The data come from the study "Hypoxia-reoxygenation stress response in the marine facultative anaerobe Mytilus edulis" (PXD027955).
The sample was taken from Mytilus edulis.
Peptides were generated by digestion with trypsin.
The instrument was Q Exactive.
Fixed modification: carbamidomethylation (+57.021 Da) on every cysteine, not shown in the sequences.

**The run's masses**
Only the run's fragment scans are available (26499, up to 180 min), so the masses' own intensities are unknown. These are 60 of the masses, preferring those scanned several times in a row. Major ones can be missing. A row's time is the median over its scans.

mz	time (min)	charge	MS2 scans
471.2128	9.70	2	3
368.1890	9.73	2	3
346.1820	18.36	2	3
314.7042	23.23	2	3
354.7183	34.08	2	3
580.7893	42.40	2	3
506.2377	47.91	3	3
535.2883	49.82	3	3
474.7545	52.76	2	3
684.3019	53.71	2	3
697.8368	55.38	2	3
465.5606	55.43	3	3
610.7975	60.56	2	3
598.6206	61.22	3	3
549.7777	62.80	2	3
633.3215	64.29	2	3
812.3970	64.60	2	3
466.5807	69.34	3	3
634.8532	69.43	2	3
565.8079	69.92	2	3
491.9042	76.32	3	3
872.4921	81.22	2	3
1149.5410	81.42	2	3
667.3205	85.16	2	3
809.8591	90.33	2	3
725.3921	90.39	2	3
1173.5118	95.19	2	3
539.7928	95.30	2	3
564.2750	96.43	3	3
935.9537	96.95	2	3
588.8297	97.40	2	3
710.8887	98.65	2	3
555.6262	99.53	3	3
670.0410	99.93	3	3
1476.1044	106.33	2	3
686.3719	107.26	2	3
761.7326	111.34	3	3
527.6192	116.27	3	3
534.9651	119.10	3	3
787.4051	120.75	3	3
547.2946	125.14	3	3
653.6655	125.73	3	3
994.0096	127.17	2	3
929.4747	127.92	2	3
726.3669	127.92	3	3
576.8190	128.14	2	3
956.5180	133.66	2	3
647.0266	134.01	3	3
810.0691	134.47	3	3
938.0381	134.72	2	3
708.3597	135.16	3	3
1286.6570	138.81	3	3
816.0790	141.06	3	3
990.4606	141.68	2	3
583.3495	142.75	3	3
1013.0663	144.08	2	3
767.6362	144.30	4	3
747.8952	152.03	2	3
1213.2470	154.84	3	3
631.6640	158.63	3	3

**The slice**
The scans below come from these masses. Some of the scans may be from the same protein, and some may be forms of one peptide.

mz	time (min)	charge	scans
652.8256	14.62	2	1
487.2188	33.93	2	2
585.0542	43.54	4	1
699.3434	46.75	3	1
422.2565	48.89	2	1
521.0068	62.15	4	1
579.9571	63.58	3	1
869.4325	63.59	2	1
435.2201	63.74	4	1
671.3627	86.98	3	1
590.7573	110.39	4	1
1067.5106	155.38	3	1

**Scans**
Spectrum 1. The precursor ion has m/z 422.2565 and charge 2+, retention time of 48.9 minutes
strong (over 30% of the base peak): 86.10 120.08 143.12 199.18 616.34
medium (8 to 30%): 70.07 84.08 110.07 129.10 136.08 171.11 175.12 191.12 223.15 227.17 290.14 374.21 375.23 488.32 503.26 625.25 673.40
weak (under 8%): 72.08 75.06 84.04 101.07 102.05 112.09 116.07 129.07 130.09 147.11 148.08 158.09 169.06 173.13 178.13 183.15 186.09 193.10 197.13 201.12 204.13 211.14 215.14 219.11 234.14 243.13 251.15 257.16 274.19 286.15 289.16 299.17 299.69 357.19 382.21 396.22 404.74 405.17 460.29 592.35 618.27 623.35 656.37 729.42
Peaks accounted for: y1 +R = 175.12, y2 +V = 274.19, y3 +T = 375.23, y4 +I = 488.32, y6 +GQ = 673.40, b2 +GL = 171.11, y1-NH3 = 158.09, y2-NH3 = 257.16, y5-H2O++ = 299.69, y6-NH3 = 656.37, a2 = 143.12, int(TV-CO) = 173.13, int(GQ) = 186.09, int(IT-H2O) = 197.13, int(TV) = 201.12, int(IT) = 215.14, int(LGQ) = 299.17, imm. V = 72.08, imm. Q-NH3 = 84.04, imm. L/I = 86.10, imm. Q = 101.07, imm. R-NH3 = 112.09
Interpretation: GLGQITVR
Confidence: 98%
From: Nicotinic receptor-associated protein 1,Protein BONZAI 1,Copine-E,Copine-5,Protein BONZAI 2,Copine-8,Copine-1,Copine-2,Copine-A,Copine-4,Copine-B,Cop ine-9,Copine-7,Copine-6,Copine-3 (MEDL_12388, A0A8S3QL98)

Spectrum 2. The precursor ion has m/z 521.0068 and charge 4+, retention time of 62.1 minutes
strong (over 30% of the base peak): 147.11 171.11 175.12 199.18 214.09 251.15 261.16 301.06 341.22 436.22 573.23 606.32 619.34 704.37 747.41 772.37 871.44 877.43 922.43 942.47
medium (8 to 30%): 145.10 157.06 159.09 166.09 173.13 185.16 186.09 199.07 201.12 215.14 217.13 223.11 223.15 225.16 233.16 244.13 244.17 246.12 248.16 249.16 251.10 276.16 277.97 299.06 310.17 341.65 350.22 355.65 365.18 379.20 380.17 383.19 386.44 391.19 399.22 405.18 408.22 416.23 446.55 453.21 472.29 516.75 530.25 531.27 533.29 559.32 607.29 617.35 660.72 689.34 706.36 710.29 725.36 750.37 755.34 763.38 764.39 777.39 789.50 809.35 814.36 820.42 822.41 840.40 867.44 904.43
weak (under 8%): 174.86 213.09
Peaks accounted for: y1 +K = 147.11, y2 +T = 248.16, y3 +M = 379.20, y4 +G = 436.22, y6 +GI = 606.32, y8 +DT = 822.41, b5 = 573.23, b6 +H = 710.29, b6++ = 355.65, b7 +V = 809.35, b7++ = 405.18, b8 +L = 922.43, b9++ +H = 530.25, b8-H2O = 904.43, b8-NH3++ = 453.21, precursor-NH3++++ = 516.75, int(HVL) = 350.22
Interpretation: ADRDN(deam)HVLHVTDTGIGMTK
Confidence: 95%
From: HSP90B (MEDL_30204, A0A8S3S5L7)

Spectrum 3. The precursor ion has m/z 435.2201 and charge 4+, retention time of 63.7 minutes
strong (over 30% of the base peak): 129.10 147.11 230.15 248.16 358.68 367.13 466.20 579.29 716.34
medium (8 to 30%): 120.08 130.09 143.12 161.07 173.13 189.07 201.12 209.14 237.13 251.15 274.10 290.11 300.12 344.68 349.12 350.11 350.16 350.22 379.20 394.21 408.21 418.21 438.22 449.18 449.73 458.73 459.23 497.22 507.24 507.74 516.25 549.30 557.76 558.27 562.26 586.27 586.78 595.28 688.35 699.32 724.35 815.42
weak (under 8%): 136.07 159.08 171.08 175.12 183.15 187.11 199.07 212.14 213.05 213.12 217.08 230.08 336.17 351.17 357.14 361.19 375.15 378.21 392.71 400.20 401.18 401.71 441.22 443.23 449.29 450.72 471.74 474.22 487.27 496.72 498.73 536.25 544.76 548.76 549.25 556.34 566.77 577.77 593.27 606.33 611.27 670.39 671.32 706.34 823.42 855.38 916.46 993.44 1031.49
Against scan 2, the neutral mass is about 343.15 Da lighter. Shared peaks include that scan's y1, y2, y3 and y6. Moved by the same mass, divided by the ion's charge: scan 2's b5 to 230.08 (b2 here), b6 to 367.13 (b3 here), b7 to 466.20 (b4 here), b8 to 579.29 (b5 here), b9++ to 358.68 (b6++ here).
Peaks accounted for: y1 +K = 147.11, y2 +T = 248.16, y3 +M = 379.20, y5 +IG = 549.30, y6 +G = 606.33, b2 +DN = 230.08, b3 +H = 367.13, b4 +V = 466.20, b5 +L = 579.29, b6 +H = 716.34, b6++ = 358.68, b7 +V = 815.42, b7++ = 408.21, b8 +T = 916.46, b8++ = 458.73, b9 +D = 1031.49, b9++ = 516.25, b10++ +T = 566.77, b11++ +G = 595.28, y1-H2O = 129.10, y1-NH3 = 130.09, y2-H2O = 230.15, y3-H2O = 361.19, y4-H2O = 418.21, b2-NH3 = 213.05, b3-H2O = 349.12, b3-NH3 = 350.11, b4-NH3 = 449.18, b5-NH3 = 562.26, b6-NH3 = 699.32, b6-NH3++ = 350.16, b8-H2O++ = 449.73, b9-H2O++ = 507.24, b10-H2O++ = 557.76, b11-H2O++ = 586.27, a6 = 688.35, int(TG) = 159.08, int(GM-CO) = 161.07, int(VT-CO) = 173.13, int(GM) = 189.07, int(TD-H2O) = 199.07, int(VT) = 201.12, int(HV-CO) = 209.14, int(TD) = 217.08, int(HV) = 237.13, int(LH) = 251.15, int(DTG) = 274.10, int(GMT) = 290.11, int(HVL) = 350.22, int(NHV) = 351.17, int(TDTG) = 375.15, int(VLHV) = 449.29, int(HVLH) = 487.27, b9-H2O++ isotope = 507.74, b10-H2O++ isotope = 558.27, b11-H2O++ isotope = 586.78
Interpretation: DNHVLHVTDTGIGMTK
Confidence: 99%
From: HSP90B (MEDL_30204, A0A8S3S5L7)

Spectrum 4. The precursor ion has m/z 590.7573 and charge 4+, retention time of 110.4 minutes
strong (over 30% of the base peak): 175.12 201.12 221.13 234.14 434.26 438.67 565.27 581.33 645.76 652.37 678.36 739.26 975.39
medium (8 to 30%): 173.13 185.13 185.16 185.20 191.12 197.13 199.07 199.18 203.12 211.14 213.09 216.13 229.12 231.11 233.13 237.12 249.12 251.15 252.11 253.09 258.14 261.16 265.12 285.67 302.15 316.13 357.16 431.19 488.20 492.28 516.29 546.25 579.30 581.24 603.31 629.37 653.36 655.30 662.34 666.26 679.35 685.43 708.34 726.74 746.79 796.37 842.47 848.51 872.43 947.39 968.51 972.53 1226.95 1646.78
Peaks accounted for: y2 +SK = 234.14, y4 +TV = 434.26, y5 +F = 581.33, y6 +A = 652.37, b2 +HN = 252.11, b6 = 739.26, b7++ +H = 438.67, b8 +V = 975.39, b8++ = 488.20, b9++ +W = 581.24, b10++ +E = 645.76, b12++ +SD = 746.79, y2-H2O = 216.13, a8 = 947.39
Interpretation: HNDDEQHVWESDSEAFTVSK
Confidence: 99%
From: HSP90B (MEDL_30204, A0A8S3S5L7)

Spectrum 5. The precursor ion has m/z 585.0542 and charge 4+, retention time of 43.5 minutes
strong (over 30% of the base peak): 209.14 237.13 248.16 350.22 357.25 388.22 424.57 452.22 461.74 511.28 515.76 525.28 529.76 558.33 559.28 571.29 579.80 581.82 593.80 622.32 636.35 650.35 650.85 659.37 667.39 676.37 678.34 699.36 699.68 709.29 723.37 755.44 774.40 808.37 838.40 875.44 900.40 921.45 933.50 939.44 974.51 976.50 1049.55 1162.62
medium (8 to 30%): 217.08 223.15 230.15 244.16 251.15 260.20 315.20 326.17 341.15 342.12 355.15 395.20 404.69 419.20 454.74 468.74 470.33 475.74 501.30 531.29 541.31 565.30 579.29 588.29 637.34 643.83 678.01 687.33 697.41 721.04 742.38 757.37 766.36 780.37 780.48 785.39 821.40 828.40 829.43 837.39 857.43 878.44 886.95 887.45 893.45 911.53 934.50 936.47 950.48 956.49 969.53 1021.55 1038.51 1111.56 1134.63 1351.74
Peaks accounted for: y2 +TK = 248.16, y3 +M(ox) = 395.20, y4 +G = 452.22, y5 +I = 565.30, y6 +G = 622.32, y7 +T = 723.37, y8 +D = 838.40, y9 +T = 939.44, y10 +V = 1038.51, y11++ +H = 588.29, b8 = 950.48, b8++ = 475.74, b9 +V = 1049.55, b9++ = 525.28, b10 +L = 1162.62, b10++ = 581.82, b10+++ = 388.22, b11++ +H = 650.35, b16++ = 886.95, y2-H2O = 230.15, y5-CH4SO = 501.30, y6-CH4SO = 558.33, y7-CH4SO = 659.37, y8-CH4SO = 774.40, y9-CH4SO = 875.44, y10-CH4SO = 974.51, y11-H2O++ = 579.29, b16-NH3++ = 878.44, b17-H2O++ = 934.50, a9 = 1021.55, a10 = 1134.63, int(HVL) = 350.22, b11++ isotope = 650.85, b16++ isotope = 887.45
Interpretation: IKADRDNHVLHVTDTGIGM(ox)TK
Confidence: 99%
From: HSP90B (MEDL_30204, A0A8S3S5L7)

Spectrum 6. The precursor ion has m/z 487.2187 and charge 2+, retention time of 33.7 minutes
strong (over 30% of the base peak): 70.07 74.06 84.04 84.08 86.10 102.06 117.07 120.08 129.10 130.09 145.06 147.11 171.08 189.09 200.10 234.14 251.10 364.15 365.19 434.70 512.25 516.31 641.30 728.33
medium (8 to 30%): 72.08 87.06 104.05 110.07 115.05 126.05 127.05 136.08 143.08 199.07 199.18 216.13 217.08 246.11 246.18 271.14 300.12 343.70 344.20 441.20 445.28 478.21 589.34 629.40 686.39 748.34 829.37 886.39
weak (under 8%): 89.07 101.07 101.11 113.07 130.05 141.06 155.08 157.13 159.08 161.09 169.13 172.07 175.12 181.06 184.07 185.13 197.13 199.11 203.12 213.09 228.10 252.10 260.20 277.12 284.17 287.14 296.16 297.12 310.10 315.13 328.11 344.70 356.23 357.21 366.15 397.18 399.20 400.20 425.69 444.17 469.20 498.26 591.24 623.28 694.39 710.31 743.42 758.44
Peaks accounted for: y1 +K = 147.11, y2 +S = 234.14, y3 +M = 365.19, y4 +F = 512.25, y5 +E = 641.30, y6 +S = 728.33, y7 +T = 829.37, y8 +G = 886.39, b2 +SG = 145.06, b3 +T = 246.11, y1-H2O = 129.10, y1-NH3 = 130.09, y2-H2O = 216.13, y5-H2O = 623.28, y6-H2O = 710.31, y8-H2O++ = 434.70, b2-H2O = 127.05, b3-H2O = 228.10, b4-H2O = 315.13, b5-H2O = 444.17, b6-H2O = 591.24, a2 = 117.07, precursor-H2O++ = 478.21, int(SEF) = 364.15, int(FMS) = 366.15, imm. T = 74.06, imm. E-H2O = 84.04, imm. K-NH3 = 84.08, imm. K = 101.11, imm. E = 102.06, imm. M = 104.05, imm. F = 120.08
Interpretation: SGTSEFMSK
Confidence: 99%
From: HSP90B (MEDL_30204, A0A8S3S5L7)

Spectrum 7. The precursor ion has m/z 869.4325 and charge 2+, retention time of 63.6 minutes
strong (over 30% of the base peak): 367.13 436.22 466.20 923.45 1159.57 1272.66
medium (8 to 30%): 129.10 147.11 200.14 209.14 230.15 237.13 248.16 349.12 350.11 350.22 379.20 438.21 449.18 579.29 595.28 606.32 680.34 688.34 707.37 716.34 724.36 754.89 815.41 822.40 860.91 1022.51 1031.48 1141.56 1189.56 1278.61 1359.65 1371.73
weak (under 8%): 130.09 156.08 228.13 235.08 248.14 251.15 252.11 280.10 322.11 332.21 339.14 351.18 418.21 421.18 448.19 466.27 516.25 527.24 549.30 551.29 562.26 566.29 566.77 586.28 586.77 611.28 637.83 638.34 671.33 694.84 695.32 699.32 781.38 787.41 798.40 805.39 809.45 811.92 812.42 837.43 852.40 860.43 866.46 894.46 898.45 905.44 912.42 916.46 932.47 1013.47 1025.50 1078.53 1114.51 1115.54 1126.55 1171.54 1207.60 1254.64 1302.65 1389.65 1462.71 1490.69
The same neutral mass as scan 3, in a different charge state and at about the same time. Shared peaks include scan 3's b9++, b10++, b11++, y1, y2, y3, y5 and y6.
Peaks accounted for: y1 +K = 147.11, y2 +T = 248.16, y3 +M = 379.20, y4 +G = 436.22, y5 +I = 549.30, y6 +G = 606.32, y7 +T = 707.37, y8 +D = 822.40, y9 +T = 923.45, y10 +V = 1022.51, y11 +H = 1159.57, y12 +L = 1272.66, y13 +V = 1371.73, y14++ +H = 754.89, y15++ +N = 811.92, b3 +DNH = 367.13, b4 +V = 466.20, b5 +L = 579.29, b6 +H = 716.34, b7 +V = 815.41, b8 +T = 916.46, b9 +D = 1031.48, b9++ = 516.25, b10++ +T = 566.77, b11 +G = 1189.56, b11++ = 595.28, b13 +IG = 1359.65, b13++ = 680.34, b14 +M = 1490.69, y1-H2O = 129.10, y1-NH3 = 130.09, y2-H2O = 230.15, y4-H2O = 418.21, y9-H2O = 905.44, y11-H2O = 1141.56, y12-H2O = 1254.64, b3-H2O = 349.12, b3-NH3 = 350.11, b4-H2O = 448.19, b4-NH3 = 449.18, b5-NH3 = 562.26, b6-NH3 = 699.32, b8-H2O = 898.45, b9-H2O = 1013.47, b10-H2O = 1114.51, b11-H2O = 1171.54, b11-H2O++ = 586.28, b11-NH3++ = 586.77, b13-H2O++ = 671.33, a3 = 339.14, a4 = 438.21, a5 = 551.29, a14 = 1462.71, precursor-NH3++ = 860.91, int(HV-CO) = 209.14, int(GIG) = 228.13, int(HV) = 237.13, int(LH) = 251.15, int(NH) = 252.11, int(HVL) = 350.22, int(NHV) = 351.18, y15++ isotope = 812.42
Interpretation: DNHVLHVTDTGIGMTK
Confidence: 99%
From: HSP90B (MEDL_30204, A0A8S3S5L7)

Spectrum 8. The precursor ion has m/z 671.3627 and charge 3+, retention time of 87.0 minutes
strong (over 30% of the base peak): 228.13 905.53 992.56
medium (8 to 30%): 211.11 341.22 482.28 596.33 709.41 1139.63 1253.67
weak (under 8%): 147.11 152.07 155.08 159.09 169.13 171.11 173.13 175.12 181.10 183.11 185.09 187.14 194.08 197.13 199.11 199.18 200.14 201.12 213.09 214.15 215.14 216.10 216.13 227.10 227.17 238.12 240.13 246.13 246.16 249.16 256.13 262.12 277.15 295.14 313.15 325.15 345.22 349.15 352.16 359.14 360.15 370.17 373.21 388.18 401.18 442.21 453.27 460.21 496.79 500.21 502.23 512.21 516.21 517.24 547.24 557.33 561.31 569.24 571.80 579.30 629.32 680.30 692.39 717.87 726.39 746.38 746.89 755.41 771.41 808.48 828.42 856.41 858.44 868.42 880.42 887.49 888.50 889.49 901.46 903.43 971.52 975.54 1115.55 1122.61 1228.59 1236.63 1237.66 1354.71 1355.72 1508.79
Peaks accounted for: y1 +R = 175.12, y2 +A = 246.16, y3 +V = 345.22, y4 +H = 482.28, y5 +N = 596.33, y6 +I = 709.41, y7 +V = 808.48, y8 +P = 905.53, y8++ = 453.27, y9 +S = 992.56, y9++ = 496.79, y10 +F = 1139.63, y11 +N = 1253.67, y12 +T = 1354.71, y13++ +P = 726.39, y14 +G = 1508.79, b2 +VQ = 228.13, b3 +L = 341.22, y5-NH3 = 579.30, y6-NH3 = 692.39, y8-NH3 = 888.50, y10-NH3 = 1122.61, y13-NH3++ = 717.87, y14-NH3++ = 746.38, b2-NH3 = 211.11, a2 = 200.14, int(GP) = 155.08, int(PV-CO) = 169.13, int(VA) = 171.11, int(PT-H2O) = 181.10, int(SP) = 185.09, int(PV) = 197.13, int(PT) = 199.11, int(TN) = 216.10, int(GPT-H2O) = 238.12, int(LY-CO) = 249.16, int(GPT) = 256.13, int(NF) = 262.12, int(LY) = 277.15, int(PTN-H2O) = 295.14, int(PTN) = 313.15, int(NFS) = 349.15, int(GPTN) = 370.17, int(PVINH) = 561.31, y12 isotope = 1355.72
Interpretation: VQLYGPTNFSPVINHVAR
Confidence: 99%
From: Nicotinic receptor-associated protein 1,Protein BONZAI 1,Copine-E,Copine-5,Protein BONZAI 2,Copine-8,Copine-1,Copine-2,Copine-A,Copine-4,Copine-B,Cop ine-9,Copine-7,Copine-6,Copine-3 (MEDL_12388, A0A8S3QL98)

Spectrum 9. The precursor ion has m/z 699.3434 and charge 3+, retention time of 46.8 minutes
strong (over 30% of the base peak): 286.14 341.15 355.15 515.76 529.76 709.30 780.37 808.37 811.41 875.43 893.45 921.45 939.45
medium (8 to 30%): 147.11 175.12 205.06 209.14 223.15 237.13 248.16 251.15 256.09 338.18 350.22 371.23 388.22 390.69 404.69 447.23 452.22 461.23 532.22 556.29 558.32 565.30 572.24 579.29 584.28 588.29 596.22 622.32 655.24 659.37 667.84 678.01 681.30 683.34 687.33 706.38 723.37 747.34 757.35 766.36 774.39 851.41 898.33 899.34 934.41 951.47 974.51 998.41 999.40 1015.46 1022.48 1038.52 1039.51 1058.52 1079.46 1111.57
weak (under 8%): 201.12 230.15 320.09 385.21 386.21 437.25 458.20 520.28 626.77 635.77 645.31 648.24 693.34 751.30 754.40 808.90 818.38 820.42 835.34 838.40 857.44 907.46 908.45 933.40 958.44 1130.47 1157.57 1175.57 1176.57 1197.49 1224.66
Relative to scan 5, this peptide measures about 241.18 Da lighter. Shared peaks include that scan's y4, y5, y6, y7, y8, y9, y10 and y11++. Shifted by that mass, divided by the ion's charge: scan 5's b8 to 709.30 (b6 here), b8++ to 355.15 (b6++ here), b9 to 808.37 (b7 here), b9++ to 404.69 (b7++ here), b10 to 921.45 (b8 here).
Peaks accounted for: y1 +K = 147.11, y2 +T = 248.16, y4 +GM(ox) = 452.22, y5 +I = 565.30, y6 +G = 622.32, y7 +T = 723.37, y8 +D = 838.40, y9 +T = 939.45, y10 +V = 1038.52, y11 +H = 1175.57, y11++ = 588.29, b4 = 458.20, b5 +N = 572.24, b6 +H = 709.30, b6++ = 355.15, b7 +V = 808.37, b7++ = 404.69, b8 +L = 921.45, b8++ = 461.23, b9 +H = 1058.52, b9++ = 529.76, b10 +V = 1157.57, b10++ = 579.29, b12++ +TD = 687.33, b14++ +TG = 766.36, b16++ +IG = 851.41, y2-H2O = 230.15, y4-CH4SO = 388.22, y6-CH4SO = 558.32, y7-CH4SO = 659.37, y8-CH4SO = 774.39, y10-CH4SO = 974.51, y11-CH4SO = 1111.57, y11-CH4SO++ = 556.29, y15-NH3++ = 811.41, b14-H2O++ = 757.35, a6 = 681.30, a7 = 780.37, a8 = 893.45, precursor-CH4SO+++ = 678.01, precursor-H2O+++ = 693.34, int(VT) = 201.12, int(GM(ox)) = 205.06, int(HV-CO) = 209.14, int(LH-CO) = 223.15, int(HV) = 237.13, int(LH) = 251.15, int(HVT) = 338.18, int(HVL) = 350.22, y11 isotope = 1176.57
Interpretation: ADRDNHVLHVTDTGIGM(ox)TK
Confidence: 99%
From: HSP90B (MEDL_30204, A0A8S3S5L7)

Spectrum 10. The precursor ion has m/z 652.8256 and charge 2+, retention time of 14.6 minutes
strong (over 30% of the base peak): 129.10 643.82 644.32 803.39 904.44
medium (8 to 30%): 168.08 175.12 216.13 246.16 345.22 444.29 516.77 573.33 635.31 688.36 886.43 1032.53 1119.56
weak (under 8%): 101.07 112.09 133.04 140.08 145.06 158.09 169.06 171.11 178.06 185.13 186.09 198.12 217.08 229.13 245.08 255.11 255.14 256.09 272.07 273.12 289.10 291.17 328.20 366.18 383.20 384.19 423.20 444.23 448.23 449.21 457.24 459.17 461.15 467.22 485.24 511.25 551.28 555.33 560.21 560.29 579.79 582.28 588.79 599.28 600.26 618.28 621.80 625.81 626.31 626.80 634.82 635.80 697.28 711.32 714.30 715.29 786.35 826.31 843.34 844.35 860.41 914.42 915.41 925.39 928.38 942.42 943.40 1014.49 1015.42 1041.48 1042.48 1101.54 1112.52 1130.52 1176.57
Peaks accounted for: y1 +R = 175.12, y2 +A = 246.16, y3 +V = 345.22, y4 +V = 444.29, y5 +E = 573.33, y6 +D = 688.36, y7 +D = 803.39, y8 +T = 904.44, y9 +K = 1032.53, y9++ = 516.77, y10 +S = 1119.56, y10++ = 560.29, y11 +G = 1176.57, y11++ = 588.79, b2 +QG = 186.09, b3 +S = 273.12, y2-NH3 = 229.13, y3-NH3 = 328.20, y5-H2O = 555.33, y7-NH3 = 786.35, y8-H2O = 886.43, y10-H2O++ = 551.28, y11-H2O++ = 579.79, b2-H2O = 168.08, b2-NH3 = 169.06, b3-H2O = 255.11, b3-NH3 = 256.09, b4-H2O = 383.20, b4-NH3 = 384.19, b5-NH3 = 485.24, b6-H2O = 599.28, b6-NH3 = 600.26, b7-H2O = 714.30, b7-NH3 = 715.29, b8-H2O = 843.34, b9-H2O = 942.42, b9-NH3 = 943.40, b10-H2O = 1041.48, b11-H2O = 1112.52, a1 = 101.07, a2 = 158.09, precursor-H2O++ = 643.82, precursor-NH3++ = 644.32, int(GS) = 145.06, int(VA) = 171.11, int(SK-H2O) = 198.12, int(SK) = 216.13, int(TD) = 217.08, int(DE) = 245.08, int(DDEV) = 459.17, int(TDDE) = 461.15, imm. R-NH3 = 112.09, b10-H2O isotope = 1042.48
Interpretation: QGSKTDDEVVAR
Confidence: 99%
From: HSP90B (MEDL_30204, A0A8S3S5L7)

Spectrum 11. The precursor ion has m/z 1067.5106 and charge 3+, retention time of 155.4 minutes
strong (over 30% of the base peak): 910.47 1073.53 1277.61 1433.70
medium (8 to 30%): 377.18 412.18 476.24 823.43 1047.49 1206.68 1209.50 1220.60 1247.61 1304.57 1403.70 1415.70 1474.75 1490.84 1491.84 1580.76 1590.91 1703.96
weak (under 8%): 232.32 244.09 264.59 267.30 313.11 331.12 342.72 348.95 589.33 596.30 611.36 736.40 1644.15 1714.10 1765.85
Peaks accounted for: y3 +SDR = 377.18, y4 +V = 476.24, y5 +L = 589.33, y6 +F = 736.40, y7 +S = 823.43, y8 +S = 910.47, y9 +Y = 1073.53, y10 +F = 1220.60, y11 +G = 1277.61, y13 +GV = 1433.70, y14 +F = 1580.76, y16 +GQ = 1765.85, b12 = 1209.50, y13-H2O = 1415.70, b13-H2O = 1304.57
Interpretation: LGEASSATEM(ox)TDLIGQFGVGFYSSFLVSDR
Confidence: 90%
From: HSP90B (MEDL_30204, A0A8S3S5L7)

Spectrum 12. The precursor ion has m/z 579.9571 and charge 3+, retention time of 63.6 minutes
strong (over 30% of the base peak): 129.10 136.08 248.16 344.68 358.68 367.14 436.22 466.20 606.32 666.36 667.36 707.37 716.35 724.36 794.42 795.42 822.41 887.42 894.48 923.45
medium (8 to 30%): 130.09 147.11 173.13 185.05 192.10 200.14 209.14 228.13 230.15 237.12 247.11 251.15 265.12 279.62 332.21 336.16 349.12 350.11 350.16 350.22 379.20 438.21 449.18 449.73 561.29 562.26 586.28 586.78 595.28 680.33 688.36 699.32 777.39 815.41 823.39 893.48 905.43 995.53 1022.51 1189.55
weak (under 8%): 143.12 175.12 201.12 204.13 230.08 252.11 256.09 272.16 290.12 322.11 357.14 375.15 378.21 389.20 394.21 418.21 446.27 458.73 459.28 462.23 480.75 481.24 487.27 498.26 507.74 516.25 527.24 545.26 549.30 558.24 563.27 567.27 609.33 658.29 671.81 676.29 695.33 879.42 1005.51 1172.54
Same neutral mass as scan 7, in a different charge state and at about the same time. Recurring here: that scan's y3, y4, y5, y6, y7, y8, y9 and y10.
Peaks accounted for: y1 +K = 147.11, y2 +T = 248.16, y3 +M = 379.20, y4 +G = 436.22, y5 +I = 549.30, y6 +G = 606.32, y7 +T = 707.37, y8 +D = 822.41, y9 +T = 923.45, y9++ = 462.23, y10 +V = 1022.51, b2 +DN = 230.08, b3 +H = 367.14, b4 +V = 466.20, b6 +LH = 716.35, b6++ = 358.68, b7 +V = 815.41, b8++ +T = 458.73, b9++ +D = 516.25, b11 +TG = 1189.55, b11++ = 595.28, b13++ +IG = 680.33, y1-H2O = 129.10, y1-NH3 = 130.09, y2-H2O = 230.15, y4-H2O = 418.21, y9-H2O = 905.43, b3-H2O = 349.12, b3-NH3 = 350.11, b4-NH3 = 449.18, b5-NH3 = 562.26, b6-NH3 = 699.32, b6-NH3++ = 350.16, b8-H2O++ = 449.73, b9-NH3++ = 507.74, b11-NH3 = 1172.54, b11-H2O++ = 586.28, a4 = 438.21, int(VT-CO) = 173.13, int(VT) = 201.12, int(GIG) = 228.13, int(LH) = 251.15, int(NH) = 252.11, int(TGI) = 272.16, int(GMT) = 290.12, int(HVL) = 350.22, int(TDTG) = 375.15, int(HVLH) = 487.27
Interpretation: DNHVLHVTDTGIGMTK
Confidence: 99%
From: HSP90B (MEDL_30204, A0A8S3S5L7)

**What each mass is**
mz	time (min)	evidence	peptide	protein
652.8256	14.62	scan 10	QGSKTDDEVVAR	HSP90B (A0A8S3S5L7)
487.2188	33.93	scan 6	SGTSEFMSK	HSP90B (A0A8S3S5L7)
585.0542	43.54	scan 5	IKADRDNHVLHVTDTGIGM(ox)TK	HSP90B (A0A8S3S5L7)
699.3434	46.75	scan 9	ADRDNHVLHVTDTGIGM(ox)TK	HSP90B (A0A8S3S5L7)
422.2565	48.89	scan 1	GLGQITVR	Nicotinic receptor-associated protein 1,Protein BONZAI 1,Copine-E,Copine-5,Protein BONZAI 2,Copine-8,Copine-1,Copine-2,Copine-A,Copine-4,Copine-B,Cop ine-9,Copine-7,Copine-6,Copine-3 (A0A8S3QL98)
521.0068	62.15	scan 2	ADRDN(deam)HVLHVTDTGIGMTK	HSP90B (A0A8S3S5L7)
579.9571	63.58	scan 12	DNHVLHVTDTGIGMTK	HSP90B (A0A8S3S5L7)
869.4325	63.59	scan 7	DNHVLHVTDTGIGMTK	HSP90B (A0A8S3S5L7)
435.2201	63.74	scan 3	DNHVLHVTDTGIGMTK	HSP90B (A0A8S3S5L7)
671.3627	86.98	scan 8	VQLYGPTNFSPVINHVAR	Nicotinic receptor-associated protein 1,Protein BONZAI 1,Copine-E,Copine-5,Protein BONZAI 2,Copine-8,Copine-1,Copine-2,Copine-A,Copine-4,Copine-B,Cop ine-9,Copine-7,Copine-6,Copine-3 (A0A8S3QL98)
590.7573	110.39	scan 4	HNDDEQHVWESDSEAFTVSK	HSP90B (A0A8S3S5L7)
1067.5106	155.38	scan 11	LGEASSATEM(ox)TDLIGQFGVGFYSSFLVSDR	HSP90B (A0A8S3S5L7)

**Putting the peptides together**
- Scans 1 and 8: 2 peptides of Nicotinic receptor-associated protein 1,Protein BONZAI 1,Copine-E,Copine-5,Protein BONZAI 2,Copine-8,Copine-1,Copine-2,Copine-A,Copine-4,Copine-B,Cop ine-9,Copine-7,Copine-6,Copine-3 (MEDL_12388, A0A8S3QL98). These scans cover residues 271-278 and 536-553 of its 832 residues.
- Scans 2, 3, 4, 5, 6, 7, 9, 10, 11 and 12: 7 peptides of HSP90B (MEDL_30204, A0A8S3S5L7). These scans cover residues 42-53, 138-158, 171-209 and 216-235 of its 312 residues.